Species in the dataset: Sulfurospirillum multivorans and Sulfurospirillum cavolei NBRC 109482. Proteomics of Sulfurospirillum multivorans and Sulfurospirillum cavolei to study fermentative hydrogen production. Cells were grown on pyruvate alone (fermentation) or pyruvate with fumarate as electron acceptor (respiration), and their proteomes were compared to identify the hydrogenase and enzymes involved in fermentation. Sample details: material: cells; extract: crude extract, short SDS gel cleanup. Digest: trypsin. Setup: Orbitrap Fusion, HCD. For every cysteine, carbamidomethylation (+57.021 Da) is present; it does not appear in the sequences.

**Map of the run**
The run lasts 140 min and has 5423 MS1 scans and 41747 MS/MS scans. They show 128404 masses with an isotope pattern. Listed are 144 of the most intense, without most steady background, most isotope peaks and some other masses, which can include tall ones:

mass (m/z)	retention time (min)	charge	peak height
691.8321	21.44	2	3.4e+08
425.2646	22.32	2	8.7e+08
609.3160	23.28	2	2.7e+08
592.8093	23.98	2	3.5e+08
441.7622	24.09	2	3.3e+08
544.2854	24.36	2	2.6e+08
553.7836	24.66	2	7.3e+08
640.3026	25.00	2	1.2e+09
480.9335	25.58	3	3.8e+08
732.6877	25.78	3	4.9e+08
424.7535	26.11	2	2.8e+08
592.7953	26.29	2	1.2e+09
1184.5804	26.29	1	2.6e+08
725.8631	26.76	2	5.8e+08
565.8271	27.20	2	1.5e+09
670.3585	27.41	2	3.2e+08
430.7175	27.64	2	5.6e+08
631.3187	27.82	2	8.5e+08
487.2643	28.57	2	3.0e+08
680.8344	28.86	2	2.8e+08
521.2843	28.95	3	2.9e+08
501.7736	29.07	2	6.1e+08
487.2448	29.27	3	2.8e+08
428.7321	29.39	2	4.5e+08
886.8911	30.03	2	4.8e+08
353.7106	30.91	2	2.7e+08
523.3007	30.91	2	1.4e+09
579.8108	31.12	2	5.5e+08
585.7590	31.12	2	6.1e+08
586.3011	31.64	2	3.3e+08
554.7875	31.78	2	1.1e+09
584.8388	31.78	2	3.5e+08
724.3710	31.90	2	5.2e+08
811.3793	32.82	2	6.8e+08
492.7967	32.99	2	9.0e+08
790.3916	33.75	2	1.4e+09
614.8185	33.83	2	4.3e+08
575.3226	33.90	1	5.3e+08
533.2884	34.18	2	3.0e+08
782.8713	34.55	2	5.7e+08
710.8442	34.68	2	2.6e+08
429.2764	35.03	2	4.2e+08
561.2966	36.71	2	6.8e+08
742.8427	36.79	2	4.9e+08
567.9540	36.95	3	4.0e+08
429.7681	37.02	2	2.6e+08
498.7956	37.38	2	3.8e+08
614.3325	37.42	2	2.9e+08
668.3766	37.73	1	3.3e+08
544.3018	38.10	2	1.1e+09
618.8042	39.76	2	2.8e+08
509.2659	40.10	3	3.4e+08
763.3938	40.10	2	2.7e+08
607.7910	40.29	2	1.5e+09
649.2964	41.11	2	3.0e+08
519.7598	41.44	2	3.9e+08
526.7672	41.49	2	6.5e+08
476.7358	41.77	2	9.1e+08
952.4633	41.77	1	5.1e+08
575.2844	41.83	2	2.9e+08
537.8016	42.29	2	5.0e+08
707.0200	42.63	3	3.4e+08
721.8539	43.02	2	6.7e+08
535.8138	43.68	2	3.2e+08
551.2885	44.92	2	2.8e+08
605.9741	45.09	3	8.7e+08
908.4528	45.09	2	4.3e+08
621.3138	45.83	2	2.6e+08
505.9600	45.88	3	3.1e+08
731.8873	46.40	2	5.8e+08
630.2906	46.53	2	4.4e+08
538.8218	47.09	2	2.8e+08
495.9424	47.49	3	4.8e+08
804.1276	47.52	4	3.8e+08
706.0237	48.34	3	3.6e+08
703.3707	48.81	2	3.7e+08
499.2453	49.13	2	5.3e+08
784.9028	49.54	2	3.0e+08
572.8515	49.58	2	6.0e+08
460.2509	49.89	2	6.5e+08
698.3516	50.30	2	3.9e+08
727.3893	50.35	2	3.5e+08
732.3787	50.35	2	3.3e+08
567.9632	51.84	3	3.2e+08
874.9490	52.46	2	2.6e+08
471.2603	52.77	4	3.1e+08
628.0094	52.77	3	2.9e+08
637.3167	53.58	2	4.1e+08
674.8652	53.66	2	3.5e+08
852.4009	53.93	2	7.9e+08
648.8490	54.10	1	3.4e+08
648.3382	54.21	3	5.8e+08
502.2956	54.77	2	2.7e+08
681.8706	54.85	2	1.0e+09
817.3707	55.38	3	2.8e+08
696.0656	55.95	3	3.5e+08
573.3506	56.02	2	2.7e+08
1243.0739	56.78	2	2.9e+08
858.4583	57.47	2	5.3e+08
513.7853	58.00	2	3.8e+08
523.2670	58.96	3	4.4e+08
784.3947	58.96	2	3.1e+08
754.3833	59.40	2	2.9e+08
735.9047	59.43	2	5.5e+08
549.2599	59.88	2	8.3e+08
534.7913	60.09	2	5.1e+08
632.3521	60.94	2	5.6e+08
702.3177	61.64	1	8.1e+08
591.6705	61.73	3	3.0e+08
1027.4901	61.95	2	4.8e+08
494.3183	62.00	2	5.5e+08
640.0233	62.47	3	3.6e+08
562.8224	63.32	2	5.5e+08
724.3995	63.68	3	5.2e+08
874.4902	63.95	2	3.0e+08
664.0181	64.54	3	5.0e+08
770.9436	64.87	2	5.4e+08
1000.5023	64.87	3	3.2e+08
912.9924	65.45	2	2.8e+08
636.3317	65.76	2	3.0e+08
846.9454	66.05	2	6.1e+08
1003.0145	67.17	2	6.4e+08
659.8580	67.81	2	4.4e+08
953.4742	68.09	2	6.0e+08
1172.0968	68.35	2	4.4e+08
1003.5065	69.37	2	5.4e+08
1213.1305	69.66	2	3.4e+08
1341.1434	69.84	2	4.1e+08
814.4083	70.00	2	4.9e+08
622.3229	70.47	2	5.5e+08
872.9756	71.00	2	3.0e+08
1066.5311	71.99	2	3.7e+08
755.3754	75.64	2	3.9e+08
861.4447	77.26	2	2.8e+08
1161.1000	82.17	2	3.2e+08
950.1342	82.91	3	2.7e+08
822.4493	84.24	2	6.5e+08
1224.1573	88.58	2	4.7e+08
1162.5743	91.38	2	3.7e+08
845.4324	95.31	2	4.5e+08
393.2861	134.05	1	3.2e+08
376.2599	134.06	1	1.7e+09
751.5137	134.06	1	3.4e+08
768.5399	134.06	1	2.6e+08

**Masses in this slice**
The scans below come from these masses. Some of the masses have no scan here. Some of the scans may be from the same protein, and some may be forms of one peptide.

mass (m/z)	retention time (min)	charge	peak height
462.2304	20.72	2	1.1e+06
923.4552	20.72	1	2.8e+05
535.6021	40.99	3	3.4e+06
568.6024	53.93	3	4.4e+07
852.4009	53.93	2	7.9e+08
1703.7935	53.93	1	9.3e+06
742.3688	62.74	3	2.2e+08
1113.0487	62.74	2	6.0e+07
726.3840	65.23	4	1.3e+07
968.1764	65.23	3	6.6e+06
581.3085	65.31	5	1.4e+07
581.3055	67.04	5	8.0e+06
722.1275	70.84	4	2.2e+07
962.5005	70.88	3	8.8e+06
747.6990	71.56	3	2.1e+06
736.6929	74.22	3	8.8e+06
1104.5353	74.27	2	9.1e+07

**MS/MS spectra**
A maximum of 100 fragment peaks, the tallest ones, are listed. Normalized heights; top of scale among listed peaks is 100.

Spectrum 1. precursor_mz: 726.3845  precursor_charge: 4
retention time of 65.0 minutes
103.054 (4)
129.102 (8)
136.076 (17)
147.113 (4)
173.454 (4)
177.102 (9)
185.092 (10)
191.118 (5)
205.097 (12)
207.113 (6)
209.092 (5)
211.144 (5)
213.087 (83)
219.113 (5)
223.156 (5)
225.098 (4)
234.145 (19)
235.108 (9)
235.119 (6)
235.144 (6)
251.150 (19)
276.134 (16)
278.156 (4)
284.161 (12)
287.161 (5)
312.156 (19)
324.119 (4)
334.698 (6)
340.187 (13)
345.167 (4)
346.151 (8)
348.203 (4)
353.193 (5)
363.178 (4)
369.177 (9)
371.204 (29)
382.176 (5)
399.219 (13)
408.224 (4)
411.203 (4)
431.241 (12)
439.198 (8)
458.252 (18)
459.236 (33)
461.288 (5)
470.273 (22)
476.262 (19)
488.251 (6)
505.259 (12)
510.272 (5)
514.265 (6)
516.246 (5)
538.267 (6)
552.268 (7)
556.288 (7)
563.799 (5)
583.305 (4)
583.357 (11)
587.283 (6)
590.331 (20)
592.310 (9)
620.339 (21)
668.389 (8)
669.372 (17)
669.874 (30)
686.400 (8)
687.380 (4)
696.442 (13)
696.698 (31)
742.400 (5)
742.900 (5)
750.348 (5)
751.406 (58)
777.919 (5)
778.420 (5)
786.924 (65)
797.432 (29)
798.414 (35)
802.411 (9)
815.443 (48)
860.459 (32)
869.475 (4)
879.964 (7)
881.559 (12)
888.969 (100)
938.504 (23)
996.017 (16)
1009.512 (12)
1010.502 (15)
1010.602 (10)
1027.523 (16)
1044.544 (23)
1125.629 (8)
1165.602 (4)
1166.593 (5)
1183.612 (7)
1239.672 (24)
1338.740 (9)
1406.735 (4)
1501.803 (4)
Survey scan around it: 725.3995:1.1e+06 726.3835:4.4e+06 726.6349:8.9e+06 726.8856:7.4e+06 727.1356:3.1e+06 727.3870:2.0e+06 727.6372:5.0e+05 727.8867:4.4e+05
Peptide: QPHLPLEPDVGFAYVNDEGKLIVHSK (prob. 99%)
Source protein: Aldehyde oxidoreductase (SMUL_2101, A0AA86AMD8)
Interpreted peaks:
ion	m/z
y1	147.113
y2	234.145
y3	371.204
y4	470.273
y5	583.357
y6	696.442
y8	881.559
y9	1010.602
y10	1125.629
y11	1239.672
y11++	620.339
y12	1338.740
y12++	669.874
y13	1501.803
y13++	751.406
y14++	786.924
y15++	860.459
y16++	888.969
y17++	938.504
y18++	996.017
y19++	1044.544
y19+++	696.698
y21++	1165.602
b3	363.178
b4	476.262
b5++	287.161
b6	686.400
b7	815.443
b7++	408.224
b9	1027.523
b9++	514.265
b10++	563.799
b11	1183.612
b11++	592.310
y1-H2O	129.102
y3-H2O	353.193
y3-H2O++	177.102
y13-H2O++	742.400
y14-H2O++	777.919
y16-H2O++	879.964
b2-NH3	209.092
b3-H2O	345.167
b3-NH3	346.151
b4-H2O	458.252
b4-NH3	459.236
b5-NH3	556.288
b5-H2O++	278.156
b6-H2O	668.389
b6-NH3	669.372
b6-H2O++	334.698
b7-H2O	797.432
b7-NH3	798.414
b7-H2O++	399.219
b9-H2O	1009.512
b9-NH3	1010.502
b9-H2O++	505.259
b11-NH3	1166.593
b11-H2O++	583.305
PD-CO internal	185.092
FA-CO internal	191.118
GF internal	205.097
AY-CO internal	207.113
LP internal	211.144
PD internal	213.087
FA internal	219.113
HL-CO internal	223.156
HS internal	225.098
AY internal	235.108
PH internal	235.119
HL internal	251.150
GFA internal	276.134
PDV internal	312.156
PLE internal	340.187
PHL internal	348.203
PDVG internal	369.177
FAY internal	382.176
GFAY internal	439.198
HLPL internal	461.288
PDVGF internal	516.246
PLEPD internal	552.268
PDVGFA internal	587.283
PHLPLE internal	687.380
Imm-Y	136.076
y13-H2O++ iso1	742.900
y14-H2O++ iso1	778.420

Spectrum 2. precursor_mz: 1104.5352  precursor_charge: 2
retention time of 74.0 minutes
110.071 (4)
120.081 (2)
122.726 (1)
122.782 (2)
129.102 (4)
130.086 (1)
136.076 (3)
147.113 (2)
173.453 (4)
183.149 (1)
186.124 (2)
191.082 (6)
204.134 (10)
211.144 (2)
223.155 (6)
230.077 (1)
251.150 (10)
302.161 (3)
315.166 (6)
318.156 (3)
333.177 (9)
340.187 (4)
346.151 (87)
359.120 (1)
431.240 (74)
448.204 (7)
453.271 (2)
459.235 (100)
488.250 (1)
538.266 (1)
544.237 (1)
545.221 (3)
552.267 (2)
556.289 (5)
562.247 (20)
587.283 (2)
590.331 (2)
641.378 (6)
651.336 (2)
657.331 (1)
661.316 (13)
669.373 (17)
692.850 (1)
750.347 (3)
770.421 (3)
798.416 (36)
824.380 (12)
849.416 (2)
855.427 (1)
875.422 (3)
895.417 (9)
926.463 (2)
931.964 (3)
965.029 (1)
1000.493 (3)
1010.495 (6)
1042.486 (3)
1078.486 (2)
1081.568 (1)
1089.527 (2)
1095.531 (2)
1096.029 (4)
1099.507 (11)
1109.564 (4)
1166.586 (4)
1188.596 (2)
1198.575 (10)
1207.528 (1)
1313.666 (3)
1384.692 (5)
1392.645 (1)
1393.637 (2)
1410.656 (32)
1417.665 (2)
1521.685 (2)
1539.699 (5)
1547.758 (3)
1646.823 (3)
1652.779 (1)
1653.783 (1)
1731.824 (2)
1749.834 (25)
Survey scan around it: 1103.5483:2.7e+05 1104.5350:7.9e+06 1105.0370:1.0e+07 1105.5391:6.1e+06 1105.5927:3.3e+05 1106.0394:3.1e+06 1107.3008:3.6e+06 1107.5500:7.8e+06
Peptide: (-17.03)-QPHLPLEPDVGFAYVNDEGK (prob. 99%)
Source protein: Aldehyde oxidoreductase (SMUL_2101, A0AA86AMD8)
Interpreted peaks:
ion	m/z
y1	147.113
y2	204.134
y3	333.177
y4	448.204
y5	562.247
y6	661.316
y7	824.380
y8	895.417
y9	1042.486
y10	1099.507
y11	1198.575
y13	1410.656
y14	1539.699
y15	1652.779
y16	1749.834
y16++	875.422
y17++	931.964
y18++	1000.493
b3	346.151
b4	459.235
b5	556.289
b6	669.373
b7	798.416
b9	1010.495
b10	1109.564
b11	1166.586
b12	1313.666
b12++	657.331
b13	1384.692
b13++	692.850
b14	1547.758
b15	1646.823
y1-H2O	129.102
y1-NH3	130.086
y2-H2O	186.124
y3-H2O	315.166
y5-H2O	544.237
y5-NH3	545.221
y13-H2O	1392.645
y13-NH3	1393.637
y14-H2O	1521.685
y16-H2O	1731.824
b2-H2O	191.082
a3	318.156
a4	431.240
a6	641.378
a7	770.421
a10	1081.568
prec-H2O++	1095.531
prec-NH3++	1096.029
LP-CO internal	183.149
LP internal	211.144
HL-CO internal	223.155
ND internal	230.077
HL internal	251.150
PLE internal	340.187
NDE internal	359.120
LPLE internal	453.271
PLEPD internal	552.267
PDVGFA internal	587.283
PLEPDV internal	651.336
Imm-H	110.071
Imm-F	120.081
Imm-Y	136.076
y15 iso1	1653.783

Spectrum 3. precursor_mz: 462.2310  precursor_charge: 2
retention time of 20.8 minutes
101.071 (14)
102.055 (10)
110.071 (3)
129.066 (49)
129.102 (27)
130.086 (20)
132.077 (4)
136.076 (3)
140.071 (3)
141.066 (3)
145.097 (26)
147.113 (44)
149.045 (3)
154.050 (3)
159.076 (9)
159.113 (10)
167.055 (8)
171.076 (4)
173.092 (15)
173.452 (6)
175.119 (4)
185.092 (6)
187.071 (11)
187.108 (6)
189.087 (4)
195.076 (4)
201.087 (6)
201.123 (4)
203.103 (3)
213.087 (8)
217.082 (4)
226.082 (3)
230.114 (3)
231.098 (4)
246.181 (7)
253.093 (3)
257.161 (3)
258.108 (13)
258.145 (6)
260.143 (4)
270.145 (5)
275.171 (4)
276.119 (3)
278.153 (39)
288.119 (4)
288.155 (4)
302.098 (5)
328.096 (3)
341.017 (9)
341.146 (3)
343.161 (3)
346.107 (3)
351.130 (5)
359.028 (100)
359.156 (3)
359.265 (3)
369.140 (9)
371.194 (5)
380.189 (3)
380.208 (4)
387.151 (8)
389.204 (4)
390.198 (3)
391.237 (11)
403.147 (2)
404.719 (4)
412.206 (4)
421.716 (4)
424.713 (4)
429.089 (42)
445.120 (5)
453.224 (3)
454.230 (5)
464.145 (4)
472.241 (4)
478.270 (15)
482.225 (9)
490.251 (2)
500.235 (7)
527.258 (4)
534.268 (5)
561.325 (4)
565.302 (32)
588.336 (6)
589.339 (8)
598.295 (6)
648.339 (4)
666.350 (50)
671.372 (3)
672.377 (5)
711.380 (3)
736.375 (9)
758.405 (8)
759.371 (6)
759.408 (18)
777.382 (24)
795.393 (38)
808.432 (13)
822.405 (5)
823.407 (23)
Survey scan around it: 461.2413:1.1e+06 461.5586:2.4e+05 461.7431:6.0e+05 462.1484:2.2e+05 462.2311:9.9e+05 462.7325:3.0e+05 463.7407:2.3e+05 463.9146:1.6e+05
Peptide: GAETSSIMK (prob. 99%)
Source protein: Aldehyde oxidoreductase (SMUL_2101, A0AA86AMD8)
Interpreted peaks:
ion	m/z
y1	147.113
y2	278.153
y3	391.237
y4	478.270
y5	565.302
y6	666.350
y7	795.393
b2	129.066
b3	258.108
b4	359.156
y1-H2O	129.102
y1-NH3	130.086
y2-H2O	260.143
y6-H2O	648.339
y7-H2O	777.382
y8-H2O++	424.713
b4-H2O	341.146
a2	101.071
a3	230.114
prec-H2O++	453.224
SSI-H2O internal	270.145
TSS internal	276.119
SSI internal	288.155
TSSI internal	389.204
Imm-E	102.055

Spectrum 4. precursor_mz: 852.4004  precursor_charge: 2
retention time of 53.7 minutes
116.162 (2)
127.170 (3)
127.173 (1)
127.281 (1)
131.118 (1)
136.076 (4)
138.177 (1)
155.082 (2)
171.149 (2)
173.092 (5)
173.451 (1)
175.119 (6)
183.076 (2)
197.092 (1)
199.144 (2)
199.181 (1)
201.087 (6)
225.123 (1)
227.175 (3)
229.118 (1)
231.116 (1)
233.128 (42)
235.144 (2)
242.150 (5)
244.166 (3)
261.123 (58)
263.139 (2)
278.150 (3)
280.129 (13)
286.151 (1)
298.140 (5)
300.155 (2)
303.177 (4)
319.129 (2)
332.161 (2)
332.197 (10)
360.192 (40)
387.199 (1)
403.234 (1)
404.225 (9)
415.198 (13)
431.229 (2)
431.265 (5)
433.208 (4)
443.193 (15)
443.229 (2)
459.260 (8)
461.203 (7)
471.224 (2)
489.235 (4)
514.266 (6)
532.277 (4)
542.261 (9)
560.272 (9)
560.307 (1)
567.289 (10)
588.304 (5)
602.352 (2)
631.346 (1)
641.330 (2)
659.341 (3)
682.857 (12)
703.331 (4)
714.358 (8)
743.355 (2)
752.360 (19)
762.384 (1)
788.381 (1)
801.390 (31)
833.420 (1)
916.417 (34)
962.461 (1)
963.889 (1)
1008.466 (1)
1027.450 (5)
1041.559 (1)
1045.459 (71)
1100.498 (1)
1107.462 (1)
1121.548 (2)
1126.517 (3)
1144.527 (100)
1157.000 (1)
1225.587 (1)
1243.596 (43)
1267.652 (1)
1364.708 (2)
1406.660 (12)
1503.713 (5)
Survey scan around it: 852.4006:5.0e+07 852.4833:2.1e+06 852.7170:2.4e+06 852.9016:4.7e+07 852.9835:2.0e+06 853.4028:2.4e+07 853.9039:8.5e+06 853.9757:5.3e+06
Peptide: EAPYVVEDSFYTQR (prob. 99%)
Source protein: Aldehyde oxidoreductase (SMUL_2101, A0AA86AMD8)
Interpreted peaks:
ion	m/z
y1	175.119
y2	303.177
y3	404.225
y4	567.289
y5	714.358
y6	801.390
y7	916.417
y8	1045.459
y9	1144.527
y10	1243.596
y11	1406.660
y12	1503.713
y12++	752.360
b2	201.087
b3	298.140
b4	461.203
b5	560.272
b6	659.341
b7	788.381
y2-NH3	286.151
y3-NH3	387.199
y8-H2O	1027.450
y9-H2O	1126.517
y10-H2O	1225.587
y12-H2O++	743.355
b2-H2O	183.076
b3-H2O	280.129
b4-H2O	443.193
b5-H2O	542.261
b6-H2O	641.330
a2	173.092
a4	433.208
a5	532.277
a6	631.346
VV-CO internal	171.149
VV internal	199.144
VE internal	229.118
PY-CO internal	233.128
YV-CO internal	235.144
PY internal	261.123
YV internal	263.139
APY internal	332.161
PYV internal	360.192
APYV internal	431.229
PYVV internal	459.260
PYVVE internal	588.304
PYVVED internal	703.331
Imm-Y	136.076

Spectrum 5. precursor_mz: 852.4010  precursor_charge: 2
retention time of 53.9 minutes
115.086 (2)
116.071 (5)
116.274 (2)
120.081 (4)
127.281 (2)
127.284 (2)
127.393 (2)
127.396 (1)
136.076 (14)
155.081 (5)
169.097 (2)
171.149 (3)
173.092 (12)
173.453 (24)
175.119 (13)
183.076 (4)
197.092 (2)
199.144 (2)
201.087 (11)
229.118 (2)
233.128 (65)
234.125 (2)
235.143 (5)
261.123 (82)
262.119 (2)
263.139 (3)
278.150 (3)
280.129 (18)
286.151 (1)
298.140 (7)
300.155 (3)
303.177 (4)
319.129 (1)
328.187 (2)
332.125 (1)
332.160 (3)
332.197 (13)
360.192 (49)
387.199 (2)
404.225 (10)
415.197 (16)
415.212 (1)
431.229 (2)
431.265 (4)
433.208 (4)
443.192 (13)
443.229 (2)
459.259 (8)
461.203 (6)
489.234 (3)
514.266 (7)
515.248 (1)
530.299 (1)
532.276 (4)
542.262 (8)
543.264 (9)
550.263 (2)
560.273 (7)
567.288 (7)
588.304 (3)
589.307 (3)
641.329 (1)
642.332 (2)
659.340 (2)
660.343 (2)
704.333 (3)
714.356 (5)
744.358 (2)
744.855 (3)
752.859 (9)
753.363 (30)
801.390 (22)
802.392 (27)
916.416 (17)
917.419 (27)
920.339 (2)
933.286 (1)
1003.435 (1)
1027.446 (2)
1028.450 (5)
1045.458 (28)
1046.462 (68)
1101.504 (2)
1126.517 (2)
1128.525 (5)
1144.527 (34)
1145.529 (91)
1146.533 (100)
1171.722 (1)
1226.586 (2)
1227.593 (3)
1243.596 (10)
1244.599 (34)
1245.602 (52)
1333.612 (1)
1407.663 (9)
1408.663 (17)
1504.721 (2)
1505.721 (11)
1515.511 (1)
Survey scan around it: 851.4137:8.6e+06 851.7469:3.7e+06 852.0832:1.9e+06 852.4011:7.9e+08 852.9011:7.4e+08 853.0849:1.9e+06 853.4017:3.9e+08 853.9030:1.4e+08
The same precursor as scan 4 and at about the same time. The peaks in common include that scan's y3, y4, y5, y6, y7, y8, y9 and y10.
Peptide: EAPYVVEDSFYTQR (prob. 99%)
Source protein: Aldehyde oxidoreductase (SMUL_2101, A0AA86AMD8)
Interpreted peaks:
ion	m/z
y1	175.119
y2	303.177
y3	404.225
y4	567.288
y5	714.356
y6	801.390
y7	916.416
y8	1045.458
y9	1144.527
y10	1243.596
b2	201.087
b3	298.140
b4	461.203
b5	560.273
b6	659.340
y2-NH3	286.151
y3-NH3	387.199
y4-NH3	550.263
y8-H2O	1027.446
y9-H2O	1126.517
b2-H2O	183.076
b3-H2O	280.129
b4-H2O	443.192
b5-H2O	542.262
b6-H2O	641.329
a2	173.092
a4	433.208
a5	532.276
VVE internal	328.187
APY internal	332.160
PYV internal	360.192
APYV internal	431.229
PYVV internal	459.259
PYVVE internal	588.304
Imm-F	120.081
Imm-Y	136.076

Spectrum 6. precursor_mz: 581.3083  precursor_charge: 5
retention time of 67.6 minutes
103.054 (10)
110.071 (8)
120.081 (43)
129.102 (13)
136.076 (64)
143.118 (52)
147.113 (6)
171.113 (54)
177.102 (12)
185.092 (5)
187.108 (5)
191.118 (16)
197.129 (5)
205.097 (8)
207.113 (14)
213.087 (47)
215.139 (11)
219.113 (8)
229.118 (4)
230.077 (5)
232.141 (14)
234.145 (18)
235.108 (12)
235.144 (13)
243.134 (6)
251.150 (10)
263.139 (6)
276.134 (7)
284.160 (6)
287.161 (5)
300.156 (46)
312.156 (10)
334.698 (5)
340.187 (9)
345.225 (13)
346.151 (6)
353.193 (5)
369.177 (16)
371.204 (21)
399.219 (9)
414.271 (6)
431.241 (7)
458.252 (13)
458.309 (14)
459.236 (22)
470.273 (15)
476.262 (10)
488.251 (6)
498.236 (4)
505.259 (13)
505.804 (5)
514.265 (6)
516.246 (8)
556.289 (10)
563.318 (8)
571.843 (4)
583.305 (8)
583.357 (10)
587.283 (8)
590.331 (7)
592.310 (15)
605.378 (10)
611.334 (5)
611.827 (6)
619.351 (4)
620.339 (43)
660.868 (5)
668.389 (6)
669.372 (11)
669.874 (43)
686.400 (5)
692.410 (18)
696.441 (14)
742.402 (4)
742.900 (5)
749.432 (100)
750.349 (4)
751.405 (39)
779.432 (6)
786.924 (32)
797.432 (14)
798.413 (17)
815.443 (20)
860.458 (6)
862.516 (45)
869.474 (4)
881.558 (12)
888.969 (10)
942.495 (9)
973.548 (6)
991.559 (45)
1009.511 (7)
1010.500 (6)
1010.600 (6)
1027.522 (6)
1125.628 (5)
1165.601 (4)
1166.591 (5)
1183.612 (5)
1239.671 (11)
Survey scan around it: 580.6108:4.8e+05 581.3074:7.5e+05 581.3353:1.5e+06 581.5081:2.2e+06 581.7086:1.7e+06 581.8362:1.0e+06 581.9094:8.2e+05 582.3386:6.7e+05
Same neutral mass as scan 1, at another charge, but 3 min later. Shared peaks include that scan's y11, y11++, y12++, y13++, y14++, y15++, y16++ and y21++.
Peptide: QPHLPLEPDVGFAYVNDEGKLIVHSK (prob. 99%)
Source protein: Aldehyde oxidoreductase (SMUL_2101, A0AA86AMD8)
Interpreted peaks:
ion	m/z
y1	147.113
y2	234.145
y3	371.204
y4	470.273
y5	583.357
y6	696.441
y8	881.558
y9	1010.600
y9++	505.804
y10	1125.628
y10++	563.318
y11	1239.671
y11++	620.339
y12++	669.874
y13++	751.405
y14++	786.924
y15++	860.458
y16++	888.969
y21++	1165.601
b4	476.262
b5++	287.161
b6	686.400
b7	815.443
b9	1027.522
b9++	514.265
b11	1183.612
b11++	592.310
y1-H2O	129.102
y3-H2O	353.193
y3-H2O++	177.102
y11-H2O++	611.334
y11-NH3++	611.827
y12-H2O++	660.868
y13-H2O++	742.402
b3-NH3	346.151
b4-H2O	458.252
b4-NH3	459.236
b5-NH3	556.289
b6-H2O	668.389
b6-NH3	669.372
b6-H2O++	334.698
b7-H2O	797.432
b7-NH3	798.413
b7-H2O++	399.219
b9-H2O	1009.511
b9-NH3	1010.500
b9-H2O++	505.259
b11-NH3	1166.591
b11-H2O++	583.305
PD-CO internal	185.092
FA-CO internal	191.118
GF internal	205.097
AY-CO internal	207.113
PD internal	213.087
LE-CO internal	215.139
FA internal	219.113
ND internal	230.077
AY internal	235.108
YV-CO internal	235.144
LE internal	243.134
HL internal	251.150
YV internal	263.139
GFA internal	276.134
PDV internal	312.156
PLE internal	340.187
PDVG internal	369.177
PDVGF internal	516.246
PDVGFA internal	587.283
Imm-H	110.071
Imm-F	120.081
Imm-Y	136.076
y13-H2O++ iso1	742.900

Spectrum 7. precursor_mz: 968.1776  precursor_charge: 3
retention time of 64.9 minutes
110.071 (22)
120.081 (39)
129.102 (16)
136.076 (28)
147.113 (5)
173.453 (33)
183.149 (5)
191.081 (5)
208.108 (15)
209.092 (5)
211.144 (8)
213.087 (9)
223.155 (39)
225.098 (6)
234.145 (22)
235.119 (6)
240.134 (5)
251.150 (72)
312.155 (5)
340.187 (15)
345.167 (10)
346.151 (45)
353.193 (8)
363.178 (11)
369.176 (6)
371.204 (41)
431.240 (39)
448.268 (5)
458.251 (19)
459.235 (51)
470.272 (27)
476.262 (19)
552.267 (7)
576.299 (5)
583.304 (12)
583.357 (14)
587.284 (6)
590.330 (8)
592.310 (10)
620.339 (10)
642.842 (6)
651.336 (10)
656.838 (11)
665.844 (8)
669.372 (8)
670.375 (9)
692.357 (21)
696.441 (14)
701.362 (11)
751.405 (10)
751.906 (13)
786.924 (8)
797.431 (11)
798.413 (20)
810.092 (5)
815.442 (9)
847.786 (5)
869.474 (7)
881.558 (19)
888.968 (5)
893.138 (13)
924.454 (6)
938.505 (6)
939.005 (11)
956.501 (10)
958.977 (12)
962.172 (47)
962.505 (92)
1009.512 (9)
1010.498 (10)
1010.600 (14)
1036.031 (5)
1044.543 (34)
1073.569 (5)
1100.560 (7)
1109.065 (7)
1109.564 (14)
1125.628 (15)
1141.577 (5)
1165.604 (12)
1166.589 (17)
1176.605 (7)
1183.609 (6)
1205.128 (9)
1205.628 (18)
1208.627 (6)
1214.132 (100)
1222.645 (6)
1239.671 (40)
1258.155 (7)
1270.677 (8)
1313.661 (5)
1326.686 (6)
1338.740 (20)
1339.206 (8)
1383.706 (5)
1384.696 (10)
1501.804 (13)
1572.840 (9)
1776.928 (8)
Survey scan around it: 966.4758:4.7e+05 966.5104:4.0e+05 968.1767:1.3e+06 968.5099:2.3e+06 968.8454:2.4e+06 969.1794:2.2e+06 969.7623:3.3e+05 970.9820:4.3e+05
The same neutral mass as scan 1, at another charge and at about the same time. Shared peaks include that scan's y12, y13, y13++, y14++, y16++, y17++, y19++ and y21++.
Peptide: QPHLPLEPDVGFAYVNDEGKLIVHSK (prob. 99%)
Source protein: Aldehyde oxidoreductase (SMUL_2101, A0AA86AMD8)
Interpreted peaks:
ion	m/z
y1	147.113
y2	234.145
y3	371.204
y4	470.272
y5	583.357
y6	696.441
y8	881.558
y9	1010.600
y10	1125.628
y11	1239.671
y11++	620.339
y12	1338.740
y13	1501.804
y13++	751.405
y14	1572.840
y14++	786.924
y16	1776.928
y16++	888.968
y17++	938.505
y19++	1044.543
y20++	1109.065
y21++	1165.604
y22++	1214.132
y23++	1270.677
y24++	1339.206
y24+++	893.138
b3	363.178
b4	476.262
b7	815.442
b11	1183.609
b11++	592.310
b12++	665.844
b13++	701.362
y1-H2O	129.102
y3-H2O	353.193
y11-NH3	1222.645
y19-NH3++	1036.031
y20-NH3++	1100.560
y22-H2O++	1205.128
y22-NH3++	1205.628
b2-H2O	208.108
b2-NH3	209.092
b3-H2O	345.167
b3-NH3	346.151
b4-H2O	458.251
b4-NH3	459.235
b6-NH3	669.372
b7-H2O	797.431
b7-NH3	798.413
b9-H2O	1009.512
b9-NH3	1010.498
b10-NH3	1109.564
b11-NH3	1166.589
b11-H2O++	583.304
b12-NH3	1313.661
b12-H2O++	656.838
b13-H2O	1383.706
b13-NH3	1384.696
b13-H2O++	692.357
b23-NH3++	1258.155
b24-NH3++	1326.686
a4	448.268
prec-H2O+++	962.172
prec-NH3+++	962.505
LP-CO internal	183.149
LP internal	211.144
PD internal	213.087
HL-CO internal	223.155
HS internal	225.098
PH internal	235.119
HL internal	251.150
PDV internal	312.155
PLE internal	340.187
PDVG internal	369.176
PLEPD internal	552.267
PDVGFA internal	587.284
PLEPDV internal	651.336
Imm-H	110.071
Imm-F	120.081
Imm-Y	136.076
y13++ iso1	751.906
y17++ iso1	939.005

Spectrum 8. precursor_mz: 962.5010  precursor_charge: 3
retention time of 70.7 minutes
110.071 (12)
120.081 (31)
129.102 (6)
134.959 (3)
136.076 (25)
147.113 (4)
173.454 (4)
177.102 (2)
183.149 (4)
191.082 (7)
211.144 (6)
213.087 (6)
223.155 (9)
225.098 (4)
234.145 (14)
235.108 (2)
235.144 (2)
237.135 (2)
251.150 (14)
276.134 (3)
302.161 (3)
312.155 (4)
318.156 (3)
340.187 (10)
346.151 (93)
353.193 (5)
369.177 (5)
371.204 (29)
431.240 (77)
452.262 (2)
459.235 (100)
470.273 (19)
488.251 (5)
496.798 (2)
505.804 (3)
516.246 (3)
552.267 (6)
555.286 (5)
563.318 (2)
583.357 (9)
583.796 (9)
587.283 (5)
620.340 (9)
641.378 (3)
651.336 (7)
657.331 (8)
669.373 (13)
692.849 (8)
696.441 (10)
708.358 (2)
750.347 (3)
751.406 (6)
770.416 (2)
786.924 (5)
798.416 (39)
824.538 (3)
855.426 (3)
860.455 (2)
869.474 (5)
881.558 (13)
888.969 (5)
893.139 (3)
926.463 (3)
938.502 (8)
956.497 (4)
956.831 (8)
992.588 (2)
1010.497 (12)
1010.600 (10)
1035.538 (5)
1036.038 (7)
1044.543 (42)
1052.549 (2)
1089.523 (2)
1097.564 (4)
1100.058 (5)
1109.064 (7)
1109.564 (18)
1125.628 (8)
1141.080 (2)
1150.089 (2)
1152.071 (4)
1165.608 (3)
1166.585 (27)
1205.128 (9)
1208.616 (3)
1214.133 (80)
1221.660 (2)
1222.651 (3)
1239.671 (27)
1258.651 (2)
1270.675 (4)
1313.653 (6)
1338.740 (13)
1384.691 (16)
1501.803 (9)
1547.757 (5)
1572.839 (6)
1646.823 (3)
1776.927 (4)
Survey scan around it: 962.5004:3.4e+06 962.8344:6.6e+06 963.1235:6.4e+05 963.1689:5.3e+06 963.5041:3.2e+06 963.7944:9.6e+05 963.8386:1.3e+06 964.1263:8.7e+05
Against scan 6, this peptide measures about 17.02 Da lighter. Shared peaks include that scan's y10++, y11, y11++, y13++, y14++, y15++, y16++ and y21++. Moved by the same mass: scan 6's b4 to 459.235, b6 to 669.373, b7 to 798.416, b9 to 1010.497, b11 to 1166.585.
Peptide: (-17.03)-QPHLPLEPDVGFAYVNDEGKLIVHSK (prob. 99%)
Source protein: Aldehyde oxidoreductase (SMUL_2101, A0AA86AMD8)
Interpreted peaks:
ion	m/z
y1	147.113
y2	234.145
y3	371.204
y4	470.273
y5	583.357
y6	696.441
y7	824.538
y8	881.558
y9	1010.600
y9++	505.804
y10	1125.628
y10++	563.318
y11	1239.671
y11++	620.340
y12	1338.740
y13	1501.803
y13++	751.406
y14	1572.839
y14++	786.924
y15++	860.455
y16	1776.927
y16++	888.969
y17++	938.502
y19++	1044.543
y20++	1109.064
y21++	1165.608
y22++	1214.133
y23++	1270.675
y24+++	893.139
b3	346.151
b4	459.235
b6	669.373
b7	798.416
b9	1010.497
b10	1109.564
b10++	555.286
b11	1166.585
b11++	583.796
b12	1313.653
b12++	657.331
b13	1384.691
b13++	692.849
b14	1547.757
b15	1646.823
b21++	1152.071
b22++	1208.616
y1-H2O	129.102
y3-H2O	353.193
y3-H2O++	177.102
y4-H2O	452.262
y9-H2O	992.588
y9-H2O++	496.798
y11-H2O	1221.660
y11-NH3	1222.651
y19-H2O++	1035.538
y19-NH3++	1036.038
y20-H2O++	1100.058
y22-H2O++	1205.128
b2-H2O	191.082
a3	318.156
a4	431.240
a6	641.378
a7	770.416
prec-H2O+++	956.497
prec-NH3+++	956.831
LP-CO internal	183.149
LP internal	211.144
PD internal	213.087
HL-CO internal	223.155
HS internal	225.098
AY internal	235.108
VH internal	237.135
HL internal	251.150
GFA internal	276.134
PDV internal	312.155
PLE internal	340.187
PDVG internal	369.177
PDVGF internal	516.246
PLEPD internal	552.267
PDVGFA internal	587.283
PLEPDV internal	651.336
Imm-H	110.071
Imm-F	120.081
Imm-Y	136.076

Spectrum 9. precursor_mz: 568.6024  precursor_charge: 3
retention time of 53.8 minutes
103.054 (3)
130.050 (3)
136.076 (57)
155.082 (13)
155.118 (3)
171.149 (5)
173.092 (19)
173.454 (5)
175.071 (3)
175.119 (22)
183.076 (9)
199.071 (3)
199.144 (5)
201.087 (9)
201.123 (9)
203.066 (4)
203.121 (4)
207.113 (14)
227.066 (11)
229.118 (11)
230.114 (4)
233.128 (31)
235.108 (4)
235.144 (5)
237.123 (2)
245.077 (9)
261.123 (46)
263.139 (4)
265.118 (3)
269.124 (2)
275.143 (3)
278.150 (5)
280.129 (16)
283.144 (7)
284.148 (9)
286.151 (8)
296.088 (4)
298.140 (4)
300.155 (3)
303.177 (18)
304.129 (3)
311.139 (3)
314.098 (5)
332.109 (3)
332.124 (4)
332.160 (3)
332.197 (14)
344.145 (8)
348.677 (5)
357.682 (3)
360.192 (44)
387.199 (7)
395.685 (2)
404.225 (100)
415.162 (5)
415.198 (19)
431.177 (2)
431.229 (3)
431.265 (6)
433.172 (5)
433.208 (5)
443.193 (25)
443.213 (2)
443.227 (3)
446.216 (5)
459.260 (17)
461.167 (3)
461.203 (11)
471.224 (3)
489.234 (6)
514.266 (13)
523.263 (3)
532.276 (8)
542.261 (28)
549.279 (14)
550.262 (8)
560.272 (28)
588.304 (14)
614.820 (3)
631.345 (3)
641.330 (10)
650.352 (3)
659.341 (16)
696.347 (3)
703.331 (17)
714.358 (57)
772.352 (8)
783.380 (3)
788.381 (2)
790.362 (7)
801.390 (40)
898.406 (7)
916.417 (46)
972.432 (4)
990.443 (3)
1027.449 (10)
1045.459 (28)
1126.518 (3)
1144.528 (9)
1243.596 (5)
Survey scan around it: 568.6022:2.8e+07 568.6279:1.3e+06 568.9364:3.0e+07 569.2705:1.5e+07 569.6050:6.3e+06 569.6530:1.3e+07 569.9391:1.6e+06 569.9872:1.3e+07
Same neutral mass as scan 4, in a different charge state and at about the same time. Shared peaks include scan 4's y2, y3, y5, y6, y7, y8, y9 and y10.
Peptide: EAPYVVEDSFYTQR (prob. 99%)
Source protein: Aldehyde oxidoreductase (SMUL_2101, A0AA86AMD8)
Interpreted peaks:
ion	m/z
y1	175.119
y2	303.177
y3	404.225
y4++	284.148
y5	714.358
y5++	357.682
y6	801.390
y7	916.417
y8	1045.459
y9	1144.528
y10	1243.596
b2	201.087
b3	298.140
b4	461.203
b5	560.272
b6	659.341
b7	788.381
b9	990.443
y2-NH3	286.151
y3-NH3	387.199
y4-H2O	549.279
y4-NH3	550.262
y4-H2O++	275.143
y5-H2O	696.347
y5-H2O++	348.677
y6-H2O	783.380
y7-H2O	898.406
y8-H2O	1027.449
y9-H2O	1126.518
b2-H2O	183.076
b3-H2O	280.129
b4-H2O	443.193
b5-H2O	542.261
b6-H2O	641.330
b9-H2O	972.432
a2	173.092
a4	433.208
a5	532.276
a6	631.345
VV-CO internal	171.149
DS-CO internal	175.071
VV internal	199.144
VE-CO internal	201.123
DS internal	203.066
SF-CO internal	207.113
ED-H2O internal	227.066
VE internal	229.118
TQ internal	230.114
PY-CO internal	233.128
SF internal	235.108
YV-CO internal	235.144
YT-CO internal	237.123
ED internal	245.077
PY internal	261.123
YV internal	263.139
YT internal	265.118
FY-CO internal	283.144
FY internal	311.139
EDS-H2O internal	314.098
EDS internal	332.109
APY internal	332.160
VED internal	344.145
PYV internal	360.192
VEDS internal	431.177
APYV internal	431.229
VVED internal	443.213
PYVV internal	459.260
PYVVE internal	588.304
PYVVED internal	703.331
Imm-Y	136.076

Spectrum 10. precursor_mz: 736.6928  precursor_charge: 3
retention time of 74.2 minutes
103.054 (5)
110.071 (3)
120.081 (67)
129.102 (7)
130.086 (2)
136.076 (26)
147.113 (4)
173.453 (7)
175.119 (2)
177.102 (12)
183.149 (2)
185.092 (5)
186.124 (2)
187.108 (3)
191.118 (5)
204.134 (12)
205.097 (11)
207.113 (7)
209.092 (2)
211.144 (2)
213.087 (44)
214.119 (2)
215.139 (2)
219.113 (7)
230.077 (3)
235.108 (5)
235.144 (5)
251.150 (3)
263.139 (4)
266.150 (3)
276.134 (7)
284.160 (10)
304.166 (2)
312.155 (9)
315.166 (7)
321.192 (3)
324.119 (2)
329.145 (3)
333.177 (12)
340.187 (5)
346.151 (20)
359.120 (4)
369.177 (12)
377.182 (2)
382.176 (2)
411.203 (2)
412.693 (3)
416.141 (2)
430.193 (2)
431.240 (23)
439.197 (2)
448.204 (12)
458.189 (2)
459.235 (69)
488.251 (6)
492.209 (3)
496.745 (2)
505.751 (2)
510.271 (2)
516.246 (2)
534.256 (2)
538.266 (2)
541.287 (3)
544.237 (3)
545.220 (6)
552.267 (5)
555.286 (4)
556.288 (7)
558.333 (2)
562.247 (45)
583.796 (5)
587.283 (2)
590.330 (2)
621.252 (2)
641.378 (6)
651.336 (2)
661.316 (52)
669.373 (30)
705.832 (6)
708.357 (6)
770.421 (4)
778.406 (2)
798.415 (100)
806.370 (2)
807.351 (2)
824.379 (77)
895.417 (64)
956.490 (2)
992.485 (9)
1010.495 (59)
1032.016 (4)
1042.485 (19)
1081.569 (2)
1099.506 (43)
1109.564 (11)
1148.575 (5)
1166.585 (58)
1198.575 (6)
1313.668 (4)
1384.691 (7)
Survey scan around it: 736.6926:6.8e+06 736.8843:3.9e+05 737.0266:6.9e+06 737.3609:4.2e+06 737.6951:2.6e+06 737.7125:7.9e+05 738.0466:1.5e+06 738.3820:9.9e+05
The same neutral mass as scan 2, in a different charge state and at about the same time. The peaks in common include scan 2's y4, y5, y6, y7, y8, y9, y10 and y11.
Peptide: (-17.03)-QPHLPLEPDVGFAYVNDEGK (prob. 99%)
Source protein: Aldehyde oxidoreductase (SMUL_2101, A0AA86AMD8)
Interpreted peaks:
ion	m/z
y1	147.113
y2	204.134
y3	333.177
y4	448.204
y5	562.247
y6	661.316
y7	824.379
y7++	412.693
y8	895.417
y9	1042.485
y10	1099.506
y11	1198.575
y13++	705.832
b2	209.092
b3	346.151
b4	459.235
b5	556.288
b6	669.373
b7	798.415
b9	1010.495
b9++	505.751
b10	1109.564
b10++	555.286
b11	1166.585
b11++	583.796
b13	1384.691
y1-H2O	129.102
y1-NH3	130.086
y2-H2O	186.124
y2-NH3	187.108
y3-H2O	315.166
y4-H2O	430.193
y5-H2O	544.237
y5-NH3	545.220
y7-H2O	806.370
y7-NH3	807.351
b9-H2O	992.485
b9-H2O++	496.745
b11-H2O	1148.575
a4	431.240
a6	641.378
a7	770.421
a10	1081.569
GF-CO internal	177.102
LP-CO internal	183.149
PD-CO internal	185.092
FA-CO internal	191.118
GF internal	205.097
AY-CO internal	207.113
LP internal	211.144
PD internal	213.087
VN internal	214.119
FA internal	219.113
ND internal	230.077
AY internal	235.108
YV-CO internal	235.144
HL internal	251.150
YV internal	263.139
GFA internal	276.134
VGF internal	304.166
PDV internal	312.155
VND internal	329.145
PLE internal	340.187
NDE internal	359.120
PDVG internal	369.177
YVN internal	377.182
FAY internal	382.176
NDEG internal	416.141
GFAY internal	439.197
VNDE internal	458.189
YVND internal	492.209
PDVGF internal	516.246
PLEPD internal	552.267
PDVGFA internal	587.283
PLEPDV internal	651.336
Imm-H	110.071
Imm-F	120.081
Imm-Y	136.076

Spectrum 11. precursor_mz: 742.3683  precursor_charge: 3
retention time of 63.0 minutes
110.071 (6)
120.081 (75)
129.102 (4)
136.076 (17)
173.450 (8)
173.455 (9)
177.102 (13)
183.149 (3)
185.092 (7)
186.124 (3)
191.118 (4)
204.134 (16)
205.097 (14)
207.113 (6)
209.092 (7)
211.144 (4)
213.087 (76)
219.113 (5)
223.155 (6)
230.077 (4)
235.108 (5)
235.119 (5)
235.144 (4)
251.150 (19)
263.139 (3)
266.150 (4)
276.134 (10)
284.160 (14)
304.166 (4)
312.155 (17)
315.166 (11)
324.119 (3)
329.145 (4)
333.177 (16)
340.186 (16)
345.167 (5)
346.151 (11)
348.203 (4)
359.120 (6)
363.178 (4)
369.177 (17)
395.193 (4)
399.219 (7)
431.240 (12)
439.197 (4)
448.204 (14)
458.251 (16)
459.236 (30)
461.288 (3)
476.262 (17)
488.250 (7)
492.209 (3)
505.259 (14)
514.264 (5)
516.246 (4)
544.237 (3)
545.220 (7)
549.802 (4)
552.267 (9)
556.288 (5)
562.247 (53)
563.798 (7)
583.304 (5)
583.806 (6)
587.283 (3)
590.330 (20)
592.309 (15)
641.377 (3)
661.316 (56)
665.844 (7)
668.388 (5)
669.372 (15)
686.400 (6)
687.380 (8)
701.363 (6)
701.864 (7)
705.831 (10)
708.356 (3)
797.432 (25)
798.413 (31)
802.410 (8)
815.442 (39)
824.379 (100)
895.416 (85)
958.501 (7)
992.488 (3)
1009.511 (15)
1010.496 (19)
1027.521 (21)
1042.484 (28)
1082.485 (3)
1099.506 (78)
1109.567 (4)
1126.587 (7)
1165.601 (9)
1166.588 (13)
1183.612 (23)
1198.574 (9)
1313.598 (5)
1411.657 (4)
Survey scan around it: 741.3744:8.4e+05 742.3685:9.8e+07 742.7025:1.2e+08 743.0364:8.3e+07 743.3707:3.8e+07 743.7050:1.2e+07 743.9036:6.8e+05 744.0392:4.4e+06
Compared with scan 10, this peptide measures about 17.03 Da heavier. Shared peaks include that scan's y5, y6, y7, y8, y9, y10, y11 and y13++. Shifted by that mass: that scan's b3 to 363.178, b4 to 476.262, b6 to 686.400, b7 to 815.442, b9 to 1027.521.
Peptide: QPHLPLEPDVGFAYVNDEGK (prob. 99%)
Source protein: Aldehyde oxidoreductase (SMUL_2101, A0AA86AMD8)
Interpreted peaks:
ion	m/z
y2	204.134
y3	333.177
y4	448.204
y5	562.247
y6	661.316
y7	824.379
y8	895.416
y9	1042.484
y10	1099.506
y11	1198.574
y12	1313.598
y13++	705.831
b3	363.178
b4	476.262
b6	686.400
b7	815.442
b9	1027.521
b9++	514.264
b10	1126.587
b10++	563.798
b11	1183.612
b11++	592.309
b12++	665.844
b13++	701.363
y1-H2O	129.102
y2-H2O	186.124
y3-H2O	315.166
y5-H2O	544.237
y5-NH3	545.220
y10-NH3	1082.485
b2-NH3	209.092
b3-H2O	345.167
b3-NH3	346.151
b4-H2O	458.251
b4-NH3	459.236
b5-NH3	556.288
b6-H2O	668.388
b6-NH3	669.372
b7-H2O	797.432
b7-NH3	798.413
b7-H2O++	399.219
b9-H2O	1009.511
b9-NH3	1010.496
b9-H2O++	505.259
b10-NH3	1109.567
b11-H2O	1165.601
b11-NH3	1166.588
b11-H2O++	583.304
GF-CO internal	177.102
LP-CO internal	183.149
PD-CO internal	185.092
FA-CO internal	191.118
GF internal	205.097
AY-CO internal	207.113
LP internal	211.144
PD internal	213.087
FA internal	219.113
HL-CO internal	223.155
ND internal	230.077
AY internal	235.108
PH internal	235.119
YV-CO internal	235.144
HL internal	251.150
YV internal	263.139
GFA internal	276.134
VGF internal	304.166
PDV internal	312.155
VND internal	329.145
PLE internal	340.186
PHL internal	348.203
NDE internal	359.120
PDVG internal	369.177
GFAY internal	439.197
HLPL internal	461.288
YVND internal	492.209
PDVGF internal	516.246
PLEPD internal	552.267
PDVGFA internal	587.283
PHLPLE internal	687.380
Imm-H	110.071
Imm-F	120.081
Imm-Y	136.076
b11-H2O++ iso1	583.806
b13++ iso1	701.864

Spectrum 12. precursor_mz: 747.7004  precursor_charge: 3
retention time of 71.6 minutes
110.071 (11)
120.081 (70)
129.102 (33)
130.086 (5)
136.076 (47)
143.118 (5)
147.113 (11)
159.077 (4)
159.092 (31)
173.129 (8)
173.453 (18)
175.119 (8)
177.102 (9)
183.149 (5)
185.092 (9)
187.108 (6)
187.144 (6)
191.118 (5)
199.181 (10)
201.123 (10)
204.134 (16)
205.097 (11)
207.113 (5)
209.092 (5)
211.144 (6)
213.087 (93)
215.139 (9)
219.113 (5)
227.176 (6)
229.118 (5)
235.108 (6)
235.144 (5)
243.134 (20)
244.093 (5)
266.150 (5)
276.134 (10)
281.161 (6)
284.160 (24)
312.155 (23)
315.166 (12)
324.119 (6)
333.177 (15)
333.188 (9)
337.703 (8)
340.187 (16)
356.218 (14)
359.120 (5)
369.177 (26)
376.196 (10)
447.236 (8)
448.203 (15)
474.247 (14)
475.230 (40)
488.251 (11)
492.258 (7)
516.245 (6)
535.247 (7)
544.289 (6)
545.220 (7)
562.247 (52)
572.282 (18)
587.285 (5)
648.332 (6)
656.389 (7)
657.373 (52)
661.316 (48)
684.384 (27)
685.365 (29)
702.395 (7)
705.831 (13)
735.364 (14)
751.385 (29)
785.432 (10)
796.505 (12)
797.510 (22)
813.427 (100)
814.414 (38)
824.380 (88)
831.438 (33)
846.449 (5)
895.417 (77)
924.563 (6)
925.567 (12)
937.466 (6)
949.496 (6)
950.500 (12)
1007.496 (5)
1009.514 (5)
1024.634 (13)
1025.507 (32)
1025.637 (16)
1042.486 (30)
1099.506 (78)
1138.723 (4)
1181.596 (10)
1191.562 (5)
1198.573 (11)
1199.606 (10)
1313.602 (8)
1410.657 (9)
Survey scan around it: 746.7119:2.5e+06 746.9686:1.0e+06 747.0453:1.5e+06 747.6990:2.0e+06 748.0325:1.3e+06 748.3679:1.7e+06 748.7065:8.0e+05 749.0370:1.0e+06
Relative to scan 11, this peptide measures about 16.00 Da heavier. Recurring here: scan 11's y6, y7, y8, y9, y10, y11, y12 and y13++. Moved by the same mass: that scan's b4 to 492.258, b6 to 702.395, b7 to 831.438, b11 to 1199.606.
Peptide: QPH(+15.99)LPLEPDVGFAYVNDEGK (prob. 70%)
Source protein: Aldehyde oxidoreductase (SMUL_2101, A0AA86AMD8), if the peptide is right
Interpreted peaks:
ion	m/z
y1	147.113
y2	204.134
y3	333.177
y4	448.203
y5	562.247
y6	661.316
y7	824.380
y8	895.417
y9	1042.486
y10	1099.506
y11	1198.573
y12	1313.602
y13	1410.657
y13++	705.831
b4	492.258
b6	702.395
b7	831.438
b11	1199.606
y1-H2O	129.102
y1-NH3	130.086
y2-NH3	187.108
y3-H2O	315.166
y5-NH3	545.220
b2-NH3	209.092
b4-H2O	474.247
b4-NH3	475.230
b5-NH3	572.282
b6-H2O	684.384
b6-NH3	685.365
b7-H2O	813.427
b7-NH3	814.414
b9-H2O	1025.507
b11-H2O	1181.596
GF-CO internal	177.102
LP-CO internal	183.149
PD-CO internal	185.092
FA-CO internal	191.118
GF internal	205.097
AY-CO internal	207.113
LP internal	211.144
PD internal	213.087
LE-CO internal	215.139
FA internal	219.113
AY internal	235.108
LE internal	243.134
GFA internal	276.134
PDV internal	312.155
PLE internal	340.187
NDE internal	359.120
PDVG internal	369.177
PDVGF internal	516.245
PDVGFA internal	587.285
Imm-H	110.071
Imm-F	120.081
Imm-Y	136.076

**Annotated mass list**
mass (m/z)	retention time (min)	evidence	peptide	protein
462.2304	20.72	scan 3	GAETSSIMK	Aldehyde oxidoreductase (A0AA86AMD8)
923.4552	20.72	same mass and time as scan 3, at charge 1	GAETSSIMK	Aldehyde oxidoreductase (A0AA86AMD8)
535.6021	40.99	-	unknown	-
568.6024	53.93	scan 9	EAPYVVEDSFYTQR	Aldehyde oxidoreductase (A0AA86AMD8)
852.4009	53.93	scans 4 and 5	EAPYVVEDSFYTQR	Aldehyde oxidoreductase (A0AA86AMD8)
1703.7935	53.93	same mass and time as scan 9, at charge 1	EAPYVVEDSFYTQR	Aldehyde oxidoreductase (A0AA86AMD8)
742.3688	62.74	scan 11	QPHLPLEPDVGFAYVNDEGK	Aldehyde oxidoreductase (A0AA86AMD8)
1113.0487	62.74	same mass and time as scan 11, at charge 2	QPHLPLEPDVGFAYVNDEGK	Aldehyde oxidoreductase (A0AA86AMD8)
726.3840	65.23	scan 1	QPHLPLEPDVGFAYVNDEGKLIVHSK	Aldehyde oxidoreductase (A0AA86AMD8)
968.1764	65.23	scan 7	QPHLPLEPDVGFAYVNDEGKLIVHSK	Aldehyde oxidoreductase (A0AA86AMD8)
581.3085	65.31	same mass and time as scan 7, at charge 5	QPHLPLEPDVGFAYVNDEGKLIVHSK	Aldehyde oxidoreductase (A0AA86AMD8)
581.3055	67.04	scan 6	QPHLPLEPDVGFAYVNDEGKLIVHSK	Aldehyde oxidoreductase (A0AA86AMD8)
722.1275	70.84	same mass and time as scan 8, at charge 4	(-17.03)-QPHLPLEPDVGFAYVNDEGKLIVHSK	Aldehyde oxidoreductase (A0AA86AMD8)
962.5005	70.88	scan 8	(-17.03)-QPHLPLEPDVGFAYVNDEGKLIVHSK	Aldehyde oxidoreductase (A0AA86AMD8)
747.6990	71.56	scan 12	QPH(+15.99)LPLEPDVGFAYVNDEGK (uncertain)	Aldehyde oxidoreductase (A0AA86AMD8), if the peptide is right
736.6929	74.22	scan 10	(-17.03)-QPHLPLEPDVGFAYVNDEGK	Aldehyde oxidoreductase (A0AA86AMD8)
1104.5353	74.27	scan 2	(-17.03)-QPHLPLEPDVGFAYVNDEGK	Aldehyde oxidoreductase (A0AA86AMD8)

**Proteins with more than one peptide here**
- Scans 1, 2, 3, 4, 5, 6, 7, 8, 9, 10 and 11: 4 peptides of Aldehyde oxidoreductase (SMUL_2101, A0AA86AMD8). These scans cover residues 339-387 of its 906 residues. Scan 12 may belong here too.